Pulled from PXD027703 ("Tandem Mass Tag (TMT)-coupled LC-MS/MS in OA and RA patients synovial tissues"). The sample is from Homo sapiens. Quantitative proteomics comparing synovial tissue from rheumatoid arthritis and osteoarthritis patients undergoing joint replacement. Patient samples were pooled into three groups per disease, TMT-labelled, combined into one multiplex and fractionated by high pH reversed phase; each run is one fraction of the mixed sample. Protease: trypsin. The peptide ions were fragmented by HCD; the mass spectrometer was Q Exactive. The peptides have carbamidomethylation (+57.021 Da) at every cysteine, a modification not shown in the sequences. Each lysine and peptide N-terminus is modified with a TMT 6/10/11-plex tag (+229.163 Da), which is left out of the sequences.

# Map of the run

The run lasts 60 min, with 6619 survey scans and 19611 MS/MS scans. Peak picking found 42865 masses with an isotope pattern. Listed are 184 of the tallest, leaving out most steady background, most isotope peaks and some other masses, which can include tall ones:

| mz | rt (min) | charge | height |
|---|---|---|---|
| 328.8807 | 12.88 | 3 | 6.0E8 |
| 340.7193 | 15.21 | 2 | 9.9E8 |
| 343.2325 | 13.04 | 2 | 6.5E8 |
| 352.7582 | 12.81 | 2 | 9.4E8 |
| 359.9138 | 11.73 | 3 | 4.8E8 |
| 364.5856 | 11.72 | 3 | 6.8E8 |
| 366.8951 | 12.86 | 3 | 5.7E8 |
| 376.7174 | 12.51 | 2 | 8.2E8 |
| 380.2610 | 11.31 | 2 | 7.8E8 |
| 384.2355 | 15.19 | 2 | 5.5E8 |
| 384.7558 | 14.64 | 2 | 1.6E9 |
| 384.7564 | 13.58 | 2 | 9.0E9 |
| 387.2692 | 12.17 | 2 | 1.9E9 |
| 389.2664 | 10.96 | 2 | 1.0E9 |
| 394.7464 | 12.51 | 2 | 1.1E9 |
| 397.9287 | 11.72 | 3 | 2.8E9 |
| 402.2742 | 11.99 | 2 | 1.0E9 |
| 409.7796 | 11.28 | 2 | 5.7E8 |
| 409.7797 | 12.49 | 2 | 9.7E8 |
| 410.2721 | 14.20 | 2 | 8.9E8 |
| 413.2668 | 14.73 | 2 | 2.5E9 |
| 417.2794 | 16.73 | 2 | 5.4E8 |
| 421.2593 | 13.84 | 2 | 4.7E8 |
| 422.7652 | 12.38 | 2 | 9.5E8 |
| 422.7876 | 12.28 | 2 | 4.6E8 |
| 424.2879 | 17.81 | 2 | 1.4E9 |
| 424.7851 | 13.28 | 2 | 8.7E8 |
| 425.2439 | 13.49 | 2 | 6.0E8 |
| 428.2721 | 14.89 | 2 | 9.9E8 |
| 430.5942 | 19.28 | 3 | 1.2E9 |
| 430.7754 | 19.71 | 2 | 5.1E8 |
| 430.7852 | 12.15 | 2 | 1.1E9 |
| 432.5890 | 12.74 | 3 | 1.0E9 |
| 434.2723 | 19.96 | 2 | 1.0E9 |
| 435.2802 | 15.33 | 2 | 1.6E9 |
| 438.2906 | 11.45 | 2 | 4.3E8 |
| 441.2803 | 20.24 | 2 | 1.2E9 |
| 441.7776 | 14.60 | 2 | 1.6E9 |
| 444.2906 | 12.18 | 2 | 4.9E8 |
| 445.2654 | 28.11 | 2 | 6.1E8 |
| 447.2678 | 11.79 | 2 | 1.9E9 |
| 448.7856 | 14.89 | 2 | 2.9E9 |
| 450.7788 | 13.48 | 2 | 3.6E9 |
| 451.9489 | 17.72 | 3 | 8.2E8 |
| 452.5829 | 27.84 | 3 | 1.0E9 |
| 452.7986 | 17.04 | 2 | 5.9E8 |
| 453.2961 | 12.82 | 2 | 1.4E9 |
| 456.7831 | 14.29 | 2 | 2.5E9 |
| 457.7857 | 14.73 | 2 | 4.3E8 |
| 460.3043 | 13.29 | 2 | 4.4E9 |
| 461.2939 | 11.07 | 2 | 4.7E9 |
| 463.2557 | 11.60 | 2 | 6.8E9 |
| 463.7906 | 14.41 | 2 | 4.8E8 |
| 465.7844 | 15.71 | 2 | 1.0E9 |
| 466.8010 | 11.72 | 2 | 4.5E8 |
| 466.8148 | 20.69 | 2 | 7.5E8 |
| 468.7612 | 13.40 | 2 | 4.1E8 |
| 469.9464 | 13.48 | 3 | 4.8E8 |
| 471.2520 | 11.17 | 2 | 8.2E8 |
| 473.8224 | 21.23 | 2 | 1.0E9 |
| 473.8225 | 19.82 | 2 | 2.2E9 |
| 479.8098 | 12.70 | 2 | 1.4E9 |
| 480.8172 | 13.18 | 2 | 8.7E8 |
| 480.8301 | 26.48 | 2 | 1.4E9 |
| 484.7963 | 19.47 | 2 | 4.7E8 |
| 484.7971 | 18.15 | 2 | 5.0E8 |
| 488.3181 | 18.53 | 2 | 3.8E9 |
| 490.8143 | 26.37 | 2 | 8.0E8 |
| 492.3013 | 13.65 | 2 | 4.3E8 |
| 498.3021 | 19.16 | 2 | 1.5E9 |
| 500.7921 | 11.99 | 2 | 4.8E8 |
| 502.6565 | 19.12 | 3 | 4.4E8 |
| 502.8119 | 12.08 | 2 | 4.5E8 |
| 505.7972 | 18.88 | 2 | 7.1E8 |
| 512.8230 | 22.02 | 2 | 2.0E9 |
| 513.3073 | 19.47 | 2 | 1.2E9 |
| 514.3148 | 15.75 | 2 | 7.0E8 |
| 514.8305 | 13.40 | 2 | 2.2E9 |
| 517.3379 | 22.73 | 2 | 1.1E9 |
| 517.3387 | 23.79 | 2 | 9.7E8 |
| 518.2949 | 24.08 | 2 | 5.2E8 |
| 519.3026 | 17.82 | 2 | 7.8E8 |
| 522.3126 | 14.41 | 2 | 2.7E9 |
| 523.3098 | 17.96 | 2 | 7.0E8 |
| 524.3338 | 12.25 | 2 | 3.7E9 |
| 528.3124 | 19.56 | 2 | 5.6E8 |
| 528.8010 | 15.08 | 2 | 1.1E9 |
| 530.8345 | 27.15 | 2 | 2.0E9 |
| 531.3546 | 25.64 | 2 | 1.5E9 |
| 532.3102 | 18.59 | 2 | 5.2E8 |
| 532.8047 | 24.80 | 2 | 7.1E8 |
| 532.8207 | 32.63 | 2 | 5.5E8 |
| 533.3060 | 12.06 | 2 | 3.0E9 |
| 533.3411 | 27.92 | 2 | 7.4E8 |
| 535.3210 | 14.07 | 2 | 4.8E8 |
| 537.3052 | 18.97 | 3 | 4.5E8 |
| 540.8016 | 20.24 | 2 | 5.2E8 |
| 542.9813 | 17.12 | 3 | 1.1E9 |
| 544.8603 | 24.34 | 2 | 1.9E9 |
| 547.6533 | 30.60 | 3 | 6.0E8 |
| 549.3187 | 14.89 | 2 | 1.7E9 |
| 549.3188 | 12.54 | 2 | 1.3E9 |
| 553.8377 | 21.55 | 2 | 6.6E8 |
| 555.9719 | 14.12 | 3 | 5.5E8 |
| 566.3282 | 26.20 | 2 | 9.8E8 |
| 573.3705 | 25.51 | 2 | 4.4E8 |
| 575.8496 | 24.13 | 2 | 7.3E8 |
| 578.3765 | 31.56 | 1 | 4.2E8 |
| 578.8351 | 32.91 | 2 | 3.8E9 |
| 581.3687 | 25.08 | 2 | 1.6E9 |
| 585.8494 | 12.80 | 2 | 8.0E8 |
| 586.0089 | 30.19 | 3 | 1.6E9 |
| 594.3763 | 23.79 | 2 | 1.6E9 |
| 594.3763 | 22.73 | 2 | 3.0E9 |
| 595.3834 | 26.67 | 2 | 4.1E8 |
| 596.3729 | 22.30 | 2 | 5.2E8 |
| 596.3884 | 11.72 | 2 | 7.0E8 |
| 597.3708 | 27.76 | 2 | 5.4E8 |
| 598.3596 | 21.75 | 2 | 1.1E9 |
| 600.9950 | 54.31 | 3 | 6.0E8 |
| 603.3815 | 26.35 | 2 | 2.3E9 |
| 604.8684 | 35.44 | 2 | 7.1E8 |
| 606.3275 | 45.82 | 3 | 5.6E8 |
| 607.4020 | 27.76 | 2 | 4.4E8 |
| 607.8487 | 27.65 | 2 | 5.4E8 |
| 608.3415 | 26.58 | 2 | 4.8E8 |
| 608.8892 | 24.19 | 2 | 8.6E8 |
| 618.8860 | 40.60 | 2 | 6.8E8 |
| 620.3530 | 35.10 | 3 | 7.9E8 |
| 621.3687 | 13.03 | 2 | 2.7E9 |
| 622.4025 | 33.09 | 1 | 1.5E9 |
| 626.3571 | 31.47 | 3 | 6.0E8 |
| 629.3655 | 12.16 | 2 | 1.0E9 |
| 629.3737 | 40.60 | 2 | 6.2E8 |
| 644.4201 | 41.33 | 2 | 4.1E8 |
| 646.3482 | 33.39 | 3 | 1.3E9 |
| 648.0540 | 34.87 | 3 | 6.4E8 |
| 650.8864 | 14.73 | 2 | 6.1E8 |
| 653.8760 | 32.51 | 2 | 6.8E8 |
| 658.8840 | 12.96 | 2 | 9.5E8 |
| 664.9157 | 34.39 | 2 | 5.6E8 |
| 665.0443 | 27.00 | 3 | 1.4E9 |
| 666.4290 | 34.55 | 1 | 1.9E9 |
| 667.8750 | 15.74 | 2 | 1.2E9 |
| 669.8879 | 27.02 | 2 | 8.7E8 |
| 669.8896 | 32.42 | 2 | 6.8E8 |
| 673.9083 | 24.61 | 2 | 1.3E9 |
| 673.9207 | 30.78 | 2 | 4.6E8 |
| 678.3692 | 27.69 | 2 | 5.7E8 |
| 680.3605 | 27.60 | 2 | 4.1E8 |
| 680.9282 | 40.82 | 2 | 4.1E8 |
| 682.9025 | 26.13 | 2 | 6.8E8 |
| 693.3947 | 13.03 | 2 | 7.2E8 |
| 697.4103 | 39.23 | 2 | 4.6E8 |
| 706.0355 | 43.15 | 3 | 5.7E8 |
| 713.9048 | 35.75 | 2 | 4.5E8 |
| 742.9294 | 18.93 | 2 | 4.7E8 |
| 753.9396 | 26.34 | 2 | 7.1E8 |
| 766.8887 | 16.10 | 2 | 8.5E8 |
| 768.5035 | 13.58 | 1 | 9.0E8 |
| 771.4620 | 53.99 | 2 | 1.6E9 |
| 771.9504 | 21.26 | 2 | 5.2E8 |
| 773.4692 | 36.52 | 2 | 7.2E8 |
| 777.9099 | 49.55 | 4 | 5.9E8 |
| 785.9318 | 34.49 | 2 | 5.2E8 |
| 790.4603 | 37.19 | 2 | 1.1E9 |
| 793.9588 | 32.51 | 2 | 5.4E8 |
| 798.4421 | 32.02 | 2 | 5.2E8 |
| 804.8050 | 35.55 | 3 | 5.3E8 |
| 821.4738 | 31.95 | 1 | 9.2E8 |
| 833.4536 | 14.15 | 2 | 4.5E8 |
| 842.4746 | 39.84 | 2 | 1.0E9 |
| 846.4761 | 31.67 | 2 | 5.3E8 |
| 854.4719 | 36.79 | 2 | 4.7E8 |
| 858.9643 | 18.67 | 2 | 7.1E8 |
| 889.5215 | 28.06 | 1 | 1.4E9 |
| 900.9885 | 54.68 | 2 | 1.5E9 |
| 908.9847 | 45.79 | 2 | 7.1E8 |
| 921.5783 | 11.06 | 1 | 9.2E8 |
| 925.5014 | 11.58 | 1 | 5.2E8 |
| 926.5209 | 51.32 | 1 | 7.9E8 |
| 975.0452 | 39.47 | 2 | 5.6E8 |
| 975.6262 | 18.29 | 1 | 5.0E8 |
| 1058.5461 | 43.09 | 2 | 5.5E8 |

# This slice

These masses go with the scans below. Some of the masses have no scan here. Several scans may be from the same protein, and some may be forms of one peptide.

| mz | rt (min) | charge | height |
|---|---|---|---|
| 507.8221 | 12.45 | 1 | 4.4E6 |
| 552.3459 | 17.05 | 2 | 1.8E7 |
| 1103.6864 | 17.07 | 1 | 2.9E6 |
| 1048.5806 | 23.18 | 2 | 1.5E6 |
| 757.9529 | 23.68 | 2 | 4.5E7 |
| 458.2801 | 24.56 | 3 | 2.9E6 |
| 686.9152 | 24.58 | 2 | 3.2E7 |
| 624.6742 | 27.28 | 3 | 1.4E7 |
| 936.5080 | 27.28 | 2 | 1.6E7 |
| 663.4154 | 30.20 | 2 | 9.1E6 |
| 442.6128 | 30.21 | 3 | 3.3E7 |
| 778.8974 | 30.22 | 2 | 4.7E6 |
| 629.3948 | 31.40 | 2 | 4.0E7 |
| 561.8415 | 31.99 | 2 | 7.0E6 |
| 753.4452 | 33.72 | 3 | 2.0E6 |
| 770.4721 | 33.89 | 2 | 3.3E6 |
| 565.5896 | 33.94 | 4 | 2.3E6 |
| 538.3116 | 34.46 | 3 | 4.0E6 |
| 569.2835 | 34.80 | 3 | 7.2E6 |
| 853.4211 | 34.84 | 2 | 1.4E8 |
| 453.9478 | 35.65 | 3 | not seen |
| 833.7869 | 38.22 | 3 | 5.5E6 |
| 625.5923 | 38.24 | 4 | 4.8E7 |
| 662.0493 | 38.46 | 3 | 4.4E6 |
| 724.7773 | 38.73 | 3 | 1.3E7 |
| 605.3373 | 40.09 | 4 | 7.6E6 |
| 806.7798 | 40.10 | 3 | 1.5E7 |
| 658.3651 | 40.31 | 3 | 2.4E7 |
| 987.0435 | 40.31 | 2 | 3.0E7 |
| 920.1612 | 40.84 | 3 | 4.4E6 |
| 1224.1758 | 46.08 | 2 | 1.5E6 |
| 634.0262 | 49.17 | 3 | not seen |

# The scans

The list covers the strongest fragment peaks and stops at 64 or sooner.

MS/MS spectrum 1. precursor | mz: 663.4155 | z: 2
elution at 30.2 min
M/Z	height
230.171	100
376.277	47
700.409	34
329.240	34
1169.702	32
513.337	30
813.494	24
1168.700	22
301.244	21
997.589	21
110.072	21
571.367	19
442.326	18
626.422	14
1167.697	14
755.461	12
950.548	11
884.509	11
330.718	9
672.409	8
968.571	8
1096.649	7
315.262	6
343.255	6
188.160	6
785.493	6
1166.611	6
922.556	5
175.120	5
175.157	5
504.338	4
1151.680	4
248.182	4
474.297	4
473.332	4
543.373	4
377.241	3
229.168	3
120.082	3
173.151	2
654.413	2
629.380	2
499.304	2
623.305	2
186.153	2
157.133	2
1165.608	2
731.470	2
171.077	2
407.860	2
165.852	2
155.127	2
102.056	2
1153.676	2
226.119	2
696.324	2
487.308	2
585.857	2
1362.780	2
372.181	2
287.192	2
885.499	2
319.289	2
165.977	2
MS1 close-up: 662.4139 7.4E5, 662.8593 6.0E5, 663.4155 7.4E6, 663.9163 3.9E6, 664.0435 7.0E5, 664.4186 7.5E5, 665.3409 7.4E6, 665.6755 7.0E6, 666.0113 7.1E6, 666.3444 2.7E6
Match: VLEELHK (0.99)
Fragment assignments: imm(E) (102.056), imm(H) (110.072), cleaved tag (230.171), a1 (301.244), b1 (329.240), y1 (376.277), b2 (442.326), y6++ (499.304), y2 (513.337), a3 (543.373), b3 (571.367), y3 (626.422), precursor-H2O++ (654.413), b4 (700.409), y4 (755.461), b5 (813.494), y5 (884.509), a6 (922.556), b6 (950.548), y6 (997.589)

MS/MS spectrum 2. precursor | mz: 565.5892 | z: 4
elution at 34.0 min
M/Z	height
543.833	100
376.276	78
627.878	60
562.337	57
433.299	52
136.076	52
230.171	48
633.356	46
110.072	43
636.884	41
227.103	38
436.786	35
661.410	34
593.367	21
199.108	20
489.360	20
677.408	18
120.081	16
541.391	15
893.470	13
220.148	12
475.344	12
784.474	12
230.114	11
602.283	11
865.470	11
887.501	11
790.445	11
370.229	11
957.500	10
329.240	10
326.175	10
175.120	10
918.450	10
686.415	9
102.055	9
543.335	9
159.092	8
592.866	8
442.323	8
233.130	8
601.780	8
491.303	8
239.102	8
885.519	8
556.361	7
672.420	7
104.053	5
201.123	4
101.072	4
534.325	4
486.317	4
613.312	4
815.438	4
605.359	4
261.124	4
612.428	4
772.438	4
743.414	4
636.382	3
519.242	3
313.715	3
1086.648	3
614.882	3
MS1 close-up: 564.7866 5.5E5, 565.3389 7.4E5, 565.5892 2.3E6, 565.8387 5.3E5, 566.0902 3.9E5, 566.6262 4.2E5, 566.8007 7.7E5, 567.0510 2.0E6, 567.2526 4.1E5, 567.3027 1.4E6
Match: IKGDVDVSVPEVEGK isolated at M+1 (0.99)
Fragment assignments: imm(E) (102.055), PE-CO internal (199.108), PE internal (227.103), cleaved tag (230.171), y1 (376.276), y2 (433.299), b4++ (436.786), b5++ (486.317), b6++ (543.833), y3 (562.337), b7++ (593.367), b8-H2O++ (627.878), b8++ (636.884), y4 (661.410), b9-H2O++ (677.408), b9++ (686.415), y5-H2O (772.438), y5 (790.445), y6 (887.501), b6 (1086.648)

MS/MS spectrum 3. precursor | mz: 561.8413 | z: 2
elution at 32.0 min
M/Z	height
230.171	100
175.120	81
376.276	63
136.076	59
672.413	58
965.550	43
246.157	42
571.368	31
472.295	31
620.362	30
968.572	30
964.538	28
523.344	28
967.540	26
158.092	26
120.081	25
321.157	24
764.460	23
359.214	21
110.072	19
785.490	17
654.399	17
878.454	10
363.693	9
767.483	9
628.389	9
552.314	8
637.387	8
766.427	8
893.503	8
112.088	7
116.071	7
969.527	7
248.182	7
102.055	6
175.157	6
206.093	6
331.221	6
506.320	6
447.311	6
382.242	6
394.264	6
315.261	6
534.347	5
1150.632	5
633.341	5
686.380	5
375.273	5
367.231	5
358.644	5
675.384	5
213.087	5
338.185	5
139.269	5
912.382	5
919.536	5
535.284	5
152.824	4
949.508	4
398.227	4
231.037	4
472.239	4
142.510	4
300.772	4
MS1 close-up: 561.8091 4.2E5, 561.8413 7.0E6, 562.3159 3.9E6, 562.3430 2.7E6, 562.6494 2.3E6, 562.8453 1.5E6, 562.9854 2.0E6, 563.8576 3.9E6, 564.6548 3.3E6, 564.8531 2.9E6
Match: ELVTLYR (0.99)
Fragment assignments: imm(E) (102.055), imm(R-NH3) (112.088), imm(Y) (136.076), y1-NH3 (158.092), y1 (175.120), cleaved tag (230.171), y2-NH3 (321.157), a1 (331.221), y2 (338.185), b1 (359.214), b2 (472.295), y4-NH3 (535.284), y4 (552.314), b3 (571.368), b4-H2O (654.399), b4 (672.413), y6 (764.460), b5-H2O (767.483), b5 (785.490)

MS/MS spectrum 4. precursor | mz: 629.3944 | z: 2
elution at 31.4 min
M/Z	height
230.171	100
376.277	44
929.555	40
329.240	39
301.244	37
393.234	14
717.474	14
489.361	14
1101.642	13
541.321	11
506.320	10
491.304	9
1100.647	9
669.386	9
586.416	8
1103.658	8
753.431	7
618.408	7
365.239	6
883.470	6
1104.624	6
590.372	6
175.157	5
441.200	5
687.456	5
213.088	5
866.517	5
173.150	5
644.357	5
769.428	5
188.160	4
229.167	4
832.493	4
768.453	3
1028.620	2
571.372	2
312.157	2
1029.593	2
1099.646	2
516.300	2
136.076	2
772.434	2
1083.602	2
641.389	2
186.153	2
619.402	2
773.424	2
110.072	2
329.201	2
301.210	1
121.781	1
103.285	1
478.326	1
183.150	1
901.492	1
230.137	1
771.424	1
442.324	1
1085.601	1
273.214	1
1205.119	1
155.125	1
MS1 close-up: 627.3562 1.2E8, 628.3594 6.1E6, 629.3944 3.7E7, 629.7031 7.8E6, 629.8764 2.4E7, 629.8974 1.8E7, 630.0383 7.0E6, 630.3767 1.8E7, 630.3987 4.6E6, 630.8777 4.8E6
Match: VPDVELK (0.50) / VPDVEIK (0.50)
Fragment assignments under the best match: PD internal (213.088), cleaved tag (230.171), a1 (301.244), PDV internal (312.157), b1 (329.240), y1 (376.277), PDVE internal (441.200), y2 (489.361), b3 (541.321), y3 (618.408), y4 (717.474), b5 (769.428), y5 (832.493), y6 (929.555)

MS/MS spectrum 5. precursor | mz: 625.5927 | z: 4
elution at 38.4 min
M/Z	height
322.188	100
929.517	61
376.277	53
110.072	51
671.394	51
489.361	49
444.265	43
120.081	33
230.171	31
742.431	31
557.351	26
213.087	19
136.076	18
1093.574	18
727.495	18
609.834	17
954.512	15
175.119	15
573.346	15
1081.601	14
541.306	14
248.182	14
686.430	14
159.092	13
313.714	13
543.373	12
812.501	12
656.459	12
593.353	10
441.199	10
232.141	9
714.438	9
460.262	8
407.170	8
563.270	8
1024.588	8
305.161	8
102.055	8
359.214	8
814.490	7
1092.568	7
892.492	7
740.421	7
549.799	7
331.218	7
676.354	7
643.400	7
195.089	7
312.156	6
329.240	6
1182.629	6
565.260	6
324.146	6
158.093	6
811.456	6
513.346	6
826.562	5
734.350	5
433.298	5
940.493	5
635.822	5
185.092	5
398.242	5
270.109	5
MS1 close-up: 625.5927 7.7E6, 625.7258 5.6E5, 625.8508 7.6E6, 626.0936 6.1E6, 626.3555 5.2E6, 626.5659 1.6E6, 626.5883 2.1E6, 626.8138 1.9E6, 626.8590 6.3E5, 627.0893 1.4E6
Match: VDINAPDVEVHGPDWHLK (0.99)
Fragment assignments: imm(E) (102.055), imm(H) (110.072), imm(W) (159.092), PD-CO internal (185.092), HG internal (195.089), PD internal (213.087), cleaved tag (230.171), GPD internal (270.109), PDV internal (312.156), y3++ (313.714), WH internal (324.146), b1 (329.240), y1 (376.277), y4-NH3++ (398.242), HGPD internal (407.170), PDVE internal (441.199), b2 (444.265), y2 (489.361), y7++ (541.306), b3 (557.351), y8++ (609.834), a4 (643.400), b4 (671.394), a5 (714.438), b5 (742.431), y4 (812.501), b7 (954.512), y6 (1024.588), y7 (1081.601), b9 (1182.629)

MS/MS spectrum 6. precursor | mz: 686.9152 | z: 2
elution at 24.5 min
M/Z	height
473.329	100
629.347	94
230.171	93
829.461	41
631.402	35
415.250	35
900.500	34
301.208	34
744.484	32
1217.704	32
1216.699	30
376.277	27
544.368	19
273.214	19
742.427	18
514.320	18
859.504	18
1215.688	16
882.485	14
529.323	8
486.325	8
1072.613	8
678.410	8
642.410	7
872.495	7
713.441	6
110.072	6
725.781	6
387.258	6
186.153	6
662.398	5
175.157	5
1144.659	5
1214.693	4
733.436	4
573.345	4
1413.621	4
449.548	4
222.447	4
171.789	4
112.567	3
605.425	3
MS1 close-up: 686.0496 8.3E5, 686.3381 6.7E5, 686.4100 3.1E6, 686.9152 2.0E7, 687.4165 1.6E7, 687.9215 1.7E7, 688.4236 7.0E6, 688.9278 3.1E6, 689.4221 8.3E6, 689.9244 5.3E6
Match: ANVDISAPK (0.99)
Fragment assignments: cleaved tag (230.171), a1 (273.214), b1 (301.208), y1 (376.277), a2 (387.258), b2 (415.250), y2 (473.329), a3 (486.325), b3 (514.320), y3 (544.368), b4 (629.347), y4 (631.402), precursor-NH3++ (678.410), b5 (742.427), y5 (744.484), b6 (829.461), y6 (859.504), b7-H2O (882.485), b7 (900.500), y8 (1072.613)

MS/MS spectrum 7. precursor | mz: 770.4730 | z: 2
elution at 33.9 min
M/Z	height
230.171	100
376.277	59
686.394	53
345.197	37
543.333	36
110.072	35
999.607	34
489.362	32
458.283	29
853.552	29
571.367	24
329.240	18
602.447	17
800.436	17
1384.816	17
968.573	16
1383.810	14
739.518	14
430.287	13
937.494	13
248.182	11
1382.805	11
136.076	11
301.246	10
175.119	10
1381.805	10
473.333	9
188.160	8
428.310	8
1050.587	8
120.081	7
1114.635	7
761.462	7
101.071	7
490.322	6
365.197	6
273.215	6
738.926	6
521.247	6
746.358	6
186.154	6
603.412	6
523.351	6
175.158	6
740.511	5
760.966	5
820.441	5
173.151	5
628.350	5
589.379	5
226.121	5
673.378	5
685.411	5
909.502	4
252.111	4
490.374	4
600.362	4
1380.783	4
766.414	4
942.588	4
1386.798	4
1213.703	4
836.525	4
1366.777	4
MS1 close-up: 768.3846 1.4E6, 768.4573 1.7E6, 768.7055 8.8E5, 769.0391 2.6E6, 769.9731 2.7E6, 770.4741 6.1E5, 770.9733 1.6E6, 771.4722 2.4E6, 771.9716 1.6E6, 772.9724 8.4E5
Match: LDIVHENLK isolated at M+1 (0.95)
Fragment assignments: imm(H) (110.072), cleaved tag (230.171), y1 (376.277), a2 (430.287), b2 (458.283), y2 (489.362), b3 (571.367), precursor-H2O++ (760.966), precursor-NH3++ (761.462), y6 (968.573), b7 (1050.587)

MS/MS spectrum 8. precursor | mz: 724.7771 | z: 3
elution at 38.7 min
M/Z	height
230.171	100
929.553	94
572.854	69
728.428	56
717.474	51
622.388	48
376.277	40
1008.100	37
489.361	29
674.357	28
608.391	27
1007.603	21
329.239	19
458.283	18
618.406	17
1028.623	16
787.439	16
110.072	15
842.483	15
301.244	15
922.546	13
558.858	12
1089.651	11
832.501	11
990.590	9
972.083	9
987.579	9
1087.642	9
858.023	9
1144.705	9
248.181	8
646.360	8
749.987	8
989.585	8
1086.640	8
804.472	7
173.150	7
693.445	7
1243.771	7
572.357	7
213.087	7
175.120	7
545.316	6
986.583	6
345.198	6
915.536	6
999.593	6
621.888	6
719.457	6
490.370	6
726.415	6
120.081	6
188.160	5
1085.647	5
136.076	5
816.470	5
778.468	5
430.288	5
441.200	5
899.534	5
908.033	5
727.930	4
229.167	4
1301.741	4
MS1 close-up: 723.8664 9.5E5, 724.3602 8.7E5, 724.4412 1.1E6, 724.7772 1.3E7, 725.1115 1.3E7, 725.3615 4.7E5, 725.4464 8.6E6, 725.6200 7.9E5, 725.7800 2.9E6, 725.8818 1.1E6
Match: VESEIKVPDVELK (0.99)
Fragment assignments: PD internal (213.087), cleaved tag (230.171), a1 (301.244), b1 (329.239), y1 (376.277), a2 (430.288), PDVE internal (441.200), b2 (458.283), y2 (489.361), b3 (545.316), b6++ (572.854), y3 (618.406), b7++ (622.388), a4 (646.360), b4 (674.357), y8++ (693.445), y4 (717.474), b9++ (728.428), y9++ (749.987), b5 (787.439), y5 (832.501), b11++ (842.483), y11++ (858.023), y12++ (922.546), y6 (929.553), y7 (1028.623), b6 (1144.705), b7 (1243.771)

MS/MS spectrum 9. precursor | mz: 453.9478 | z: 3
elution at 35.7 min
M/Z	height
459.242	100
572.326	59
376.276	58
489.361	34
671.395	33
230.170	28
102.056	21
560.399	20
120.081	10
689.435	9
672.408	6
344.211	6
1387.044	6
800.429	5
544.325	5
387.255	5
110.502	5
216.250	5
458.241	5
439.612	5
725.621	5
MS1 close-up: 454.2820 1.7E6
Match: NDLVEALK (0.99)
Fragment assignments: imm(E) (102.056), cleaved tag (230.170), b1 (344.211), y1 (376.276), b2 (459.242), y2 (489.361), a3 (544.325), y3 (560.399), b3 (572.326), b4 (671.395), y4-NH3 (672.408), y4 (689.435), b5 (800.429)

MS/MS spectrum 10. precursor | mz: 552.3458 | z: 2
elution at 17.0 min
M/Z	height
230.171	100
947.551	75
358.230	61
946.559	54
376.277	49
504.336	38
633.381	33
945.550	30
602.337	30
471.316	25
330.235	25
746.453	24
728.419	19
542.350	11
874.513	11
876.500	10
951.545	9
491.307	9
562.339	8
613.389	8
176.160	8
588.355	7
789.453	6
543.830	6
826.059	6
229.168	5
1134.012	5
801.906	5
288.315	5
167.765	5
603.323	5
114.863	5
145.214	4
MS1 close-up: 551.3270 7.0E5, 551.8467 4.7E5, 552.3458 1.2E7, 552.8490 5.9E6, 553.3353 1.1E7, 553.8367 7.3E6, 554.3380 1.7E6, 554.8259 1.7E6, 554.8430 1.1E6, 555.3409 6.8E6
Match: AGLAADK (0.99)
Fragment assignments: cleaved tag (230.171), a2 (330.235), b2 (358.230), y1 (376.277), b3 (471.316), y2 (491.307), b4 (542.350), precursor-NH3++ (543.830), y3 (562.339), b5 (613.389), y4 (633.381), b6 (728.419), y5 (746.453)

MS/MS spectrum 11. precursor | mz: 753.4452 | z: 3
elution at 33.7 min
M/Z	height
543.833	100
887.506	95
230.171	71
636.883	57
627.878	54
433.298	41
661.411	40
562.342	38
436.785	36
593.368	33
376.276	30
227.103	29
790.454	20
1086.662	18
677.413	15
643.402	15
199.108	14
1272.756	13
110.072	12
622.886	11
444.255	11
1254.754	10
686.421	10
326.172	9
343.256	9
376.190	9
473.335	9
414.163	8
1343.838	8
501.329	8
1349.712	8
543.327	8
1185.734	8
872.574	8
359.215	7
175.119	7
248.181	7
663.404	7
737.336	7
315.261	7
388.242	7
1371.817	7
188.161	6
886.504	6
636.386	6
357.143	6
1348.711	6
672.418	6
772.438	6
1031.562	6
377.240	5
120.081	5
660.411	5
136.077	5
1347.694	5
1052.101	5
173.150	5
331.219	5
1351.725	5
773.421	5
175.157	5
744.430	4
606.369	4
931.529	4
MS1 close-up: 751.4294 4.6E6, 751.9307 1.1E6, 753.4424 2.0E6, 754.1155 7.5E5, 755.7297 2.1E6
Match: IKGDVDVSVPEVEGK (0.99)
Fragment assignments: PE-CO internal (199.108), PE internal (227.103), cleaved tag (230.171), a1 (315.261), VPE internal (326.172), b1 (343.256), y1 (376.276), y2 (433.298), b4++ (436.785), y6++ (444.255), b6++ (543.833), y3 (562.342), b7++ (593.368), b8-H2O++ (627.878), b8++ (636.883), y4-H2O (643.402), y4 (661.411), b9-H2O++ (677.413), b9++ (686.421), y5-H2O (772.438), y5-NH3 (773.421), y5 (790.454), y6 (887.506), b6 (1086.662), b7 (1185.734), b8-H2O (1254.754), b8 (1272.756), a9 (1343.838), b9 (1371.817)

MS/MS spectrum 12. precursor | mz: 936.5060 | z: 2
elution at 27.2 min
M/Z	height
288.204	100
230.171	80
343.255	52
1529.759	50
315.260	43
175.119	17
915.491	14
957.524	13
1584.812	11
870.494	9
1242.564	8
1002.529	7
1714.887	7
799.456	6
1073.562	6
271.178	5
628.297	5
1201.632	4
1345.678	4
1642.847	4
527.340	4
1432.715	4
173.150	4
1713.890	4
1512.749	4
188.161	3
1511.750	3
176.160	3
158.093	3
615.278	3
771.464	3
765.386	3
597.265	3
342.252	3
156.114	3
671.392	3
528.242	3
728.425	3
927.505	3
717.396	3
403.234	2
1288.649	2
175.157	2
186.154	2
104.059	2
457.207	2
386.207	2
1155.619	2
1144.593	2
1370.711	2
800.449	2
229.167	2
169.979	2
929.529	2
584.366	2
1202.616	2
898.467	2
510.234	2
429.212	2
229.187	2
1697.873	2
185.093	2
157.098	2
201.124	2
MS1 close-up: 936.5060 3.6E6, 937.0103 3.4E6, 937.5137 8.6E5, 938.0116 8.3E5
Match: LPSGSGAASPTGSAVDIR (0.99)
Fragment assignments: PS-CO internal (157.098), y1-NH3 (158.093), y1 (175.119), PS internal (185.093), cleaved tag (230.171), y2-NH3 (271.178), y2 (288.204), a1 (315.260), b1 (343.255), y3-NH3 (386.207), y3 (403.234), PSGSGA internal (457.207), b3 (527.340), b4 (584.366), b5 (671.392), y7 (717.396), b6 (728.425), y17++ (765.386), a7 (771.464), b7 (799.456), b8 (870.494), y9-NH3 (898.467), y9 (915.491), precursor-H2O++ (927.505), a9 (929.529), b9 (957.524), y10 (1002.529), y11 (1073.562), y12 (1144.593), b11 (1155.619), y13 (1201.632), y14 (1288.649), y15 (1345.678), b14 (1370.711), y16 (1432.715), y17-H2O (1511.750), y17-NH3 (1512.749), y17 (1529.759), b16 (1584.812), b17 (1697.873)

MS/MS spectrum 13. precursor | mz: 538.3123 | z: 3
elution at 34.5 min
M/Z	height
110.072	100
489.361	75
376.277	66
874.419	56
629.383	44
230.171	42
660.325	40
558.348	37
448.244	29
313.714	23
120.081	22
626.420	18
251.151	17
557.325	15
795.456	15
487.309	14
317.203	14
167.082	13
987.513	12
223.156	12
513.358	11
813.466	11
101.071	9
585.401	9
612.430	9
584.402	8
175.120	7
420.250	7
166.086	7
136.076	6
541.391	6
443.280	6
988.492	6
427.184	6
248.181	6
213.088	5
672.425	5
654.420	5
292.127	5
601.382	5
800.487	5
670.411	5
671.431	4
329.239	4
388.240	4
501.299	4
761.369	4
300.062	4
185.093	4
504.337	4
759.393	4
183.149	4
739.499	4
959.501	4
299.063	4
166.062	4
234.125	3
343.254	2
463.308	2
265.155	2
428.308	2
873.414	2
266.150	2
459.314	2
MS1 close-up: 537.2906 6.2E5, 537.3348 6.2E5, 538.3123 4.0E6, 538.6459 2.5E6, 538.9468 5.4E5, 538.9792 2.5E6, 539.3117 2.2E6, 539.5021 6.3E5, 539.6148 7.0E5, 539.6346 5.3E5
Match: SMPDVDLHLK (0.99)
Fragment assignments: imm(H) (110.072), PD-CO internal (185.093), PD internal (213.088), LH-CO internal (223.156), cleaved tag (230.171), LH internal (251.151), y3++ (313.714), b1 (317.203), y1 (376.277), a2 (420.250), PDVD internal (427.184), b2 (448.244), y2 (489.361), y3 (626.420), b4 (660.325), y4 (739.499), b5 (759.393), b6 (874.419), b7 (987.513)

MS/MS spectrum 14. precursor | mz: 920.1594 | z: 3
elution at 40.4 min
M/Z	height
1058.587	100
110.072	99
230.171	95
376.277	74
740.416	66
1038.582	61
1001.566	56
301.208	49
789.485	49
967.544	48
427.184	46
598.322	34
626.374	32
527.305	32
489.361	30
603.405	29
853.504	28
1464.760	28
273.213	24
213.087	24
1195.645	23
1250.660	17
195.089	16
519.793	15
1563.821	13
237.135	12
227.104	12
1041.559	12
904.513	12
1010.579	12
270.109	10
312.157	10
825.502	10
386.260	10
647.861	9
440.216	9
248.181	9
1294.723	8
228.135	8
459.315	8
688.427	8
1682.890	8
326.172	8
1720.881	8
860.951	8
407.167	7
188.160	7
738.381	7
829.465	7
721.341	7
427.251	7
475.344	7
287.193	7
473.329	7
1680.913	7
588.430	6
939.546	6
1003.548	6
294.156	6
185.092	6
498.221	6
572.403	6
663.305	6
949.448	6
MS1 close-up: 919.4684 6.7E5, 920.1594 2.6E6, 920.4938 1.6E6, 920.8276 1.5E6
Match: APEVNLNAPDVDVHGPDWNLK (0.99)
Fragment assignments: imm(H) (110.072), PD-CO internal (185.092), HG internal (195.089), PD internal (213.087), PE internal (227.104), NL internal (228.135), cleaved tag (230.171), VH internal (237.135), GPD internal (270.109), a1 (273.213), VHG internal (294.156), b1 (301.208), PDV internal (312.157), PEV internal (326.172), y1 (376.277), HGPD internal (407.167), PDVD internal (427.184), PEVN internal (440.216), y2 (489.361), b3 (527.305), y8++ (598.322), y3 (603.405), b4 (626.374), y9++ (647.861), b5 (740.416), y4 (789.485), a6 (825.502), b6 (853.504), y13++ (860.951), y5 (904.513), a7 (939.546), b7 (967.544), y6 (1001.566), b8 (1038.582), y7-NH3 (1041.559), y7 (1058.587), y8 (1195.645), b10 (1250.660), y9 (1294.723), b12 (1464.760), b13 (1563.821), b14-H2O (1682.890), y13 (1720.881)

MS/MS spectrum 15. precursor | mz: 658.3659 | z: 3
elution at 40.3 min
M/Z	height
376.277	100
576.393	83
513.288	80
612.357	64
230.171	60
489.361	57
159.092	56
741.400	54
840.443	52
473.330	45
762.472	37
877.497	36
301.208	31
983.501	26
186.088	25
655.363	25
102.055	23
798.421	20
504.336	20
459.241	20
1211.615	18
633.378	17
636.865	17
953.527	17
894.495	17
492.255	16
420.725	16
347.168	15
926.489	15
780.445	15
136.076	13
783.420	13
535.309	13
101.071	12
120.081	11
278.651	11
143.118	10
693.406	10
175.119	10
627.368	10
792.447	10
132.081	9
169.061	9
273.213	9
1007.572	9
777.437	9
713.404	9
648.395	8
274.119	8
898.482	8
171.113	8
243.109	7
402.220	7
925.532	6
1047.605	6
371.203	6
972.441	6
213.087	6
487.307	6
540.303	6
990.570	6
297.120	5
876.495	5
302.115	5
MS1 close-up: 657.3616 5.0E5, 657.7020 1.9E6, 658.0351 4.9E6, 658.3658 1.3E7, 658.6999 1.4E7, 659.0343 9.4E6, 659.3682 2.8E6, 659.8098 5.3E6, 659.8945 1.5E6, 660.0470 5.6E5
Match: APDVEGQGLDWSLK (0.99)
Fragment assignments: imm(Q) (101.071), imm(E) (102.055), GL-CO internal (143.118), imm(W) (159.092), GL internal (171.113), GQ internal (186.088), PD internal (213.087), cleaved tag (230.171), GQG internal (243.109), a1 (273.213), WS internal (274.119), b1 (301.208), DW internal (302.115), y1 (376.277), y2 (489.361), b3 (513.288), y3 (576.393), b4 (612.357), a5 (713.404), b5 (741.400), y4 (762.472), b6 (798.421), y5 (877.497), a7 (898.482), b7 (926.489), b8 (983.501), y7 (1047.605), b10 (1211.615)

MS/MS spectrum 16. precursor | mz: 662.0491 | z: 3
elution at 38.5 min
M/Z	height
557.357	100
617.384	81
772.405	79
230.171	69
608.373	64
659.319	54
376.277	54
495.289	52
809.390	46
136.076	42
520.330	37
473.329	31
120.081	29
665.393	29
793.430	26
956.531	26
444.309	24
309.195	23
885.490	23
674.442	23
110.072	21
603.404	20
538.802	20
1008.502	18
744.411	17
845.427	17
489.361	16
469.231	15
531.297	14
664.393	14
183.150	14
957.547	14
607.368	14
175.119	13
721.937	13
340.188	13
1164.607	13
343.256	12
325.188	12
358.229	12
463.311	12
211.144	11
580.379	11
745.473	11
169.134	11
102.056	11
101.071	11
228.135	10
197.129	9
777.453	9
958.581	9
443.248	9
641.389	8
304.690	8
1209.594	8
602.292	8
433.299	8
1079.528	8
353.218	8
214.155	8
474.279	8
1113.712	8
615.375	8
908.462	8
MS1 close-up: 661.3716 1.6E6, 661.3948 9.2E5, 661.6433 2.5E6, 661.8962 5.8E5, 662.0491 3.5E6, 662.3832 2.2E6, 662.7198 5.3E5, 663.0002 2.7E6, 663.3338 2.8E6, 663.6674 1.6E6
Match: QHIPLEEYAANLK (0.99)
Fragment assignments: imm(Q) (101.071), imm(E) (102.056), imm(H) (110.072), imm(Y) (136.076), cleaved tag (230.171), b3++ (304.690), PLE internal (340.188), b4++ (353.218), b1 (358.229), y1 (376.277), PLEE internal (469.231), b6++ (474.279), y2 (489.361), b2 (495.289), b7++ (538.802), a3 (580.379), y3 (603.404), b3 (608.373), y4 (674.442), y5 (745.473)
Likely interfering peptide: TAEYDVAYGESHLFR (3+, m/z 663.00): y1 (175.119), b3 (531.297), b5 (809.390), y7 (845.427), b6 (908.462), y9 (1079.528)

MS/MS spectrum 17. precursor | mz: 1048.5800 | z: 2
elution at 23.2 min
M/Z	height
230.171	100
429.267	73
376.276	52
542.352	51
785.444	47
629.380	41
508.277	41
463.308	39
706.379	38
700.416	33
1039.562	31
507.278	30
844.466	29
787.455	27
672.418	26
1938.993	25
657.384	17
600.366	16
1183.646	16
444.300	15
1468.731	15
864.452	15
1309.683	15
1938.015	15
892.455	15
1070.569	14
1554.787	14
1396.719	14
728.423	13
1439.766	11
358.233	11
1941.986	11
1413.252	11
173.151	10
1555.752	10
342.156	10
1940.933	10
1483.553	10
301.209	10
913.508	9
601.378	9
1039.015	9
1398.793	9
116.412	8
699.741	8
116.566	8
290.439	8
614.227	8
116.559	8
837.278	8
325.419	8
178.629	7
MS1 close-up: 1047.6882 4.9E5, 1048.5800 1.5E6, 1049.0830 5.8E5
Match: AGAISASGPELQGAGHSK (0.99)
Fragment assignments: cleaved tag (230.171), b1 (301.209), b2 (358.233), y1 (376.276), b3 (429.267), y2 (463.308), b4 (542.352), y3 (600.366), b5 (629.380), y4 (657.384), a6 (672.418), b6 (700.416), y5 (728.423), y6 (785.444), b7 (787.455), b8 (844.466), y7 (913.508), precursor-H2O++ (1039.562), b10 (1070.569), b11 (1183.646), y11 (1309.683), y12 (1396.719), b14 (1439.766), y14 (1554.787)

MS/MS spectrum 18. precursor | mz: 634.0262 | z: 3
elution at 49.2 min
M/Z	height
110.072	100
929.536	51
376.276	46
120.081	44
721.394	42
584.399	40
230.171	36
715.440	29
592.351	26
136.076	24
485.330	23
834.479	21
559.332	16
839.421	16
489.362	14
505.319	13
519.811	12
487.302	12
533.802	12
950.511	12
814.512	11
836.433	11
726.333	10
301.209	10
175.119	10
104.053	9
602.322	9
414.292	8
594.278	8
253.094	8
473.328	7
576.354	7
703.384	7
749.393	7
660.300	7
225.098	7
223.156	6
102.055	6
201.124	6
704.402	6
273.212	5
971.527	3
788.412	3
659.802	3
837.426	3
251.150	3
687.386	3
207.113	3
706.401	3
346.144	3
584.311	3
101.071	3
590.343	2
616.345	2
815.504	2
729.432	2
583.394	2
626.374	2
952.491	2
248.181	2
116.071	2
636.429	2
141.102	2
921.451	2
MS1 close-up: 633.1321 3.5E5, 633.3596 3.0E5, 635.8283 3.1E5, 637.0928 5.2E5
Match: ALAVMVDHLESEK (0.99)
Fragment assignments: imm(E) (102.055), imm(M) (104.053), imm(H) (110.072), HL-CO internal (223.156), DH-CO internal (225.098), cleaved tag (230.171), HL internal (251.150), DH internal (253.094), a1 (273.212), b1 (301.209), MVD internal (346.144), y1 (376.276), b2 (414.292), b3 (485.330), y2 (505.319), b8++ (533.802), y8-H2O++ (584.311), b4 (584.399), b9++ (590.343), y3 (592.351), y4-H2O (703.384), b5 (715.440), y4 (721.394), b6 (814.512), y5 (834.479), b7 (929.536)

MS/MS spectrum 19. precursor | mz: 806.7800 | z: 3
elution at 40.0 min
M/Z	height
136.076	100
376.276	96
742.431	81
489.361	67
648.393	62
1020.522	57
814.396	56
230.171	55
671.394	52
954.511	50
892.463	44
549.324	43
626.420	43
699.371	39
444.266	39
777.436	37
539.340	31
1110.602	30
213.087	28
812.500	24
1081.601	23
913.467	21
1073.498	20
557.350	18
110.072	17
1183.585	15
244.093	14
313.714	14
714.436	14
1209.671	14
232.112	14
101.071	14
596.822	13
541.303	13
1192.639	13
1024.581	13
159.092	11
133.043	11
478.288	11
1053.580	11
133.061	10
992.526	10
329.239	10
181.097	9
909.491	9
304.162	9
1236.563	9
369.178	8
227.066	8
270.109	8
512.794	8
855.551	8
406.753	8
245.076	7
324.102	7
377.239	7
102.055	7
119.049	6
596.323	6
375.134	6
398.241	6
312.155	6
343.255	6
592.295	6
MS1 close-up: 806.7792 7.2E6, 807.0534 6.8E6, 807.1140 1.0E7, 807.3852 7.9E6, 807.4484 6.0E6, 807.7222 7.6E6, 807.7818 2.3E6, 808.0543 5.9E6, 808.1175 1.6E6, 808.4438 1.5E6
Match: VDINAPDVGVQGPDWHLK (0.99)
Fragment assignments: imm(Q) (101.071), imm(H) (110.072), imm(W) (159.092), PD internal (213.087), cleaved tag (230.171), GPD internal (270.109), PDV internal (312.155), y3++ (313.714), b1 (329.239), PDVG internal (369.178), y1 (376.276), y4-NH3++ (398.241), y4++ (406.753), b2 (444.266), y2 (489.361), y6++ (512.794), b3-H2O (539.340), y7++ (541.303), b3 (557.350), y8-H2O++ (596.323), y8-NH3++ (596.822), y3 (626.420), b4 (671.394), a5 (714.436), b5 (742.431), y4 (812.500), b7 (954.511), y6 (1024.581), b8 (1053.580), y7 (1081.601), b9 (1110.602), b10-NH3 (1192.639), b10 (1209.671)
Likely interfering peptide: FTAVEDQYYCVDCYK (3+, m/z 807.05): b2 (478.288), b3 (549.324), b4 (648.393), y3 (699.371), b5 (777.436), y4 (814.396), b6 (892.463), y5 (913.467), b7 (1020.522), y6 (1073.498), b8 (1183.585), y7 (1236.563)

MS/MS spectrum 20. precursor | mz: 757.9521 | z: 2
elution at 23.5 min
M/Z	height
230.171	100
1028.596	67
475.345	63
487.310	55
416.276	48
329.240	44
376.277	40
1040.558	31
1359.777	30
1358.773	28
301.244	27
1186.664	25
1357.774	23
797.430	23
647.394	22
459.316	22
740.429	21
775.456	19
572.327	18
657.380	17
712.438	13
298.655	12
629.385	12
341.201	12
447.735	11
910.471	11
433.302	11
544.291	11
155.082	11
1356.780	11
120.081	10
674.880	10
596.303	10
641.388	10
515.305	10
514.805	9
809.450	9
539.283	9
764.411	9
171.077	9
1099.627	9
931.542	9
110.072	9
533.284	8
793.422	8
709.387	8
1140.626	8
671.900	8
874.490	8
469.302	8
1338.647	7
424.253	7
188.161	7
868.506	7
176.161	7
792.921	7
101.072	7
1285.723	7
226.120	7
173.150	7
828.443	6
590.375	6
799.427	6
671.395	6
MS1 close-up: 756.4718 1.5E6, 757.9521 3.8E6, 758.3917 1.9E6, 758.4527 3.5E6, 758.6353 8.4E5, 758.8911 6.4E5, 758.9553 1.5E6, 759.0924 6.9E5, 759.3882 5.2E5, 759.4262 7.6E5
Match: VSAPGVQGDVK (0.99)
Fragment assignments: imm(Q) (101.072), PG internal (155.082), APG internal (226.120), cleaved tag (230.171), a1 (301.244), b1 (329.240), y1 (376.277), b2 (416.276), a3 (459.316), b3-H2O (469.302), y2 (475.345), b3 (487.310), y8++ (514.805), y8++ M+1 (515.305), y3 (590.375), y4-H2O (629.385), b5 (641.388), y4 (647.394), y5 (775.456), b7 (868.506), y7 (931.542), y8 (1028.596), b9 (1040.558), y9 (1099.627), y10 (1186.664)

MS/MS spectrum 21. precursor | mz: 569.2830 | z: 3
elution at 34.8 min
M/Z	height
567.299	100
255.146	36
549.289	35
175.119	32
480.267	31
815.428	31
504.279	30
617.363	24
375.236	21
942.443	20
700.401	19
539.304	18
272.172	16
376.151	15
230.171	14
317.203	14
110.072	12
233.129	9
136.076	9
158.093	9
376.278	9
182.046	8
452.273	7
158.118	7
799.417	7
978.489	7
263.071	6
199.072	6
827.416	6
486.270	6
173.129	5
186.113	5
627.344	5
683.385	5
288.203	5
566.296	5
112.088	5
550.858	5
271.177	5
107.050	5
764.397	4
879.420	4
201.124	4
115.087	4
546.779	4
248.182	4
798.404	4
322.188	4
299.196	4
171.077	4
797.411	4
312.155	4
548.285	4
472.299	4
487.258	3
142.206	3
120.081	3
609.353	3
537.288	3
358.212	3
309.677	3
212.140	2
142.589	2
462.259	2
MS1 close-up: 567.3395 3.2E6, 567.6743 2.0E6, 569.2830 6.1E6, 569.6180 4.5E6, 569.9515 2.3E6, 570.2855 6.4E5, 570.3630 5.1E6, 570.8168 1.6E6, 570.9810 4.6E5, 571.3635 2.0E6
Match: SYSPYDM[+15.9949]LESIR (0.99)
Fragment assignments: imm(R-NH3) (112.088), imm(Y) (136.076), y1-NH3 (158.093), SI-CO internal (173.129), y1 (175.119), SI internal (201.124), cleaved tag (230.171), DM[+15.9949] internal (263.071), y2-NH3 (271.177), y2 (288.203), b1 (317.203), y3-NH3 (358.212), y3 (375.236), PYD internal (376.151), a2 (452.273), b2-H2O (462.259), b2 (480.267), y4-H2O (486.270), y4 (504.279), a3 (539.304), b3-H2O (549.289), b3 (567.299), y5 (617.363), y6-CH4SO (700.401), y6 (764.397), a5 (799.417), y7-CH4SO (815.428), b5 (827.416), y7 (879.420), b6 (942.443), y8-CH4SO (978.489)

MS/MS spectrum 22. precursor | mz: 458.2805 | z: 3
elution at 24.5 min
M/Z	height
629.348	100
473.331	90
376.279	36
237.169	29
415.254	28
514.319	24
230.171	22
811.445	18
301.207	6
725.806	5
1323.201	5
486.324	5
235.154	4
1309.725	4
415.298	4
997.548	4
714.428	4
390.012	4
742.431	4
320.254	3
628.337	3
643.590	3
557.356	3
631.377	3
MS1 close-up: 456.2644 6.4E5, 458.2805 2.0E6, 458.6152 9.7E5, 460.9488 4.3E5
The same neutral mass as scan 6, at another charge and at about the same time. Recurring here: scan 6's b1, b2, b3, b4, b5, y1 and y2.
Match: ANVDISAPK (0.99)
Fragment assignments: cleaved tag (230.171), y2++ (237.169), b1 (301.207), y1 (376.279), b2 (415.254), y2 (473.331), a3 (486.324), b3 (514.319), b4 (629.348), b5 (742.431), b6-H2O (811.445), b8 (997.548)

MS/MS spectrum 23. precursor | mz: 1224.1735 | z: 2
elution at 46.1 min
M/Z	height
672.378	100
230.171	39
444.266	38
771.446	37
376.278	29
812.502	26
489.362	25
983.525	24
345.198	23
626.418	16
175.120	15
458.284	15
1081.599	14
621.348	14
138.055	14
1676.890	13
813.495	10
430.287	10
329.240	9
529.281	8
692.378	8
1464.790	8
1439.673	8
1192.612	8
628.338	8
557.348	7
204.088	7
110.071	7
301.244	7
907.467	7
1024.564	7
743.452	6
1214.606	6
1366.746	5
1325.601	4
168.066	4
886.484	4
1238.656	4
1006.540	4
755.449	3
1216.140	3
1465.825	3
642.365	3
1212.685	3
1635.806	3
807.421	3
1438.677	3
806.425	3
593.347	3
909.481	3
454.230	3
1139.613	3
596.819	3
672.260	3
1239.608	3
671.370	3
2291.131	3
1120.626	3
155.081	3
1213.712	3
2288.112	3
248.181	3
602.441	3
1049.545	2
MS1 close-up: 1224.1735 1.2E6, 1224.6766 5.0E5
Match: VDIDVPDVGVQGPDWHLK (0.99)
Fragment assignments: imm(H) (110.071), GP internal (155.081), cleaved tag (230.171), a1 (301.244), b1 (329.240), y1 (376.278), b2 (444.266), y2 (489.362), b3 (557.348), y3 (626.418), b4 (672.378), a5 (743.452), b5 (771.446), y4 (812.502), b7 (983.525), y6 (1024.564), y7 (1081.599), b9 (1139.613), y8-NH3 (1192.612), b11 (1366.746), y11 (1464.790), y13 (1676.890)

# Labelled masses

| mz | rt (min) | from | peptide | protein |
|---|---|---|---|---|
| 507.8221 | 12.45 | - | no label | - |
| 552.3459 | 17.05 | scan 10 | AGLAADK | CKAP5 (or a close relative) |
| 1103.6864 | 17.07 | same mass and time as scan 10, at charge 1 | AGLAADK | CKAP5 (or a close relative) |
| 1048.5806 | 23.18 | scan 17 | AGAISASGPELQGAGHSK | AHNAK |
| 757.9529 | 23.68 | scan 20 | VSAPGVQGDVK | AHNAK |
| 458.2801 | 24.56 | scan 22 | ANVDISAPK | AHNAK |
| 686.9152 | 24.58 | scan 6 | ANVDISAPK | AHNAK |
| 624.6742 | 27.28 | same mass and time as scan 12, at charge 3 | LPSGSGAASPTGSAVDIR | AHNAK |
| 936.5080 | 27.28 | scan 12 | LPSGSGAASPTGSAVDIR | AHNAK |
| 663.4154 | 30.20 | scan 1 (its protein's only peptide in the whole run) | VLEELHK | TPM1 (rests on one peptide) |
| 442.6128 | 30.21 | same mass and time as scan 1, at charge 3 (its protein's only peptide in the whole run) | VLEELHK | TPM1 (rests on one peptide) |
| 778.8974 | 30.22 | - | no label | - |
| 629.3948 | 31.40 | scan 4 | VPDVELK (I or L uncertain) | AHNAK |
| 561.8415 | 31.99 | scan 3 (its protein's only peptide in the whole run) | ELVTLYR | PLEKHO2 (rests on one peptide) |
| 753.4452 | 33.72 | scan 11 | IKGDVDVSVPEVEGK | AHNAK |
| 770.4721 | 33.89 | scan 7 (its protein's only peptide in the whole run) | LDIVHENLK isolated at M+1 | CDK17 (rests on one peptide) |
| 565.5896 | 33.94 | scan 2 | IKGDVDVSVPEVEGK isolated at M+1 | AHNAK |
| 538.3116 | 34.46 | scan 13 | SMPDVDLHLK | AHNAK |
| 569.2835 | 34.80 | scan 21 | SYSPYDM[+15.9949]LESIR | ANXA2 (or a close relative) |
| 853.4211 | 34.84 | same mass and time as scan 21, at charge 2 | SYSPYDM[+15.9949]LESIR | ANXA2 (or a close relative) |
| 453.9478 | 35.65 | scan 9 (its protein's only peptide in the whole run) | NDLVEALK | CAPZB (rests on one peptide) |
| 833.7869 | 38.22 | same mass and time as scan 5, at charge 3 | VDINAPDVEVHGPDWHLK | AHNAK |
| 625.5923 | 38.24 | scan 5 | VDINAPDVEVHGPDWHLK | AHNAK |
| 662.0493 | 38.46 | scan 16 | QHIPLEEYAANLK | IAH1 |
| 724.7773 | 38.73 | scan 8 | VESEIKVPDVELK | AHNAK |
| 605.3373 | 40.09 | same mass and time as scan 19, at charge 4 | VDINAPDVGVQGPDWHLK | AHNAK |
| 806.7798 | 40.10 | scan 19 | VDINAPDVGVQGPDWHLK | AHNAK |
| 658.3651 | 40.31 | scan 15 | APDVEGQGLDWSLK | AHNAK |
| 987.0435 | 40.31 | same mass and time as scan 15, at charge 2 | APDVEGQGLDWSLK | AHNAK |
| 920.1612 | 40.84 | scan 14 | APEVNLNAPDVDVHGPDWNLK | AHNAK |
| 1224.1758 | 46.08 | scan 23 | VDIDVPDVGVQGPDWHLK | AHNAK |
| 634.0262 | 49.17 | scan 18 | ALAVMVDHLESEK | CKAP5 |

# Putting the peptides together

- Scans 2, 4, 5, 6, 8, 11, 12, 13, 14, 15, 17, 19, 20, 22 and 23: 13 peptides of Neuroblast differentiation-associated protein AHNAK (AHNAK, Q09666). These scans cover residues 208-243, 520-530, 819-828, 843-855, 1025-1033, 1112-1125, 1492-1509, 2467-2481, 2620-2637, 3004-3021 and 3453-3473 of its 5890 residues.
- Scans 10 and 18: 2 peptides of Cytoskeleton-associated protein 5 (CKAP5, Q14008). These scans cover residues 505-511 and 1223-1235 of its 2032 residues. 1 of the peptides could also come from a close relative.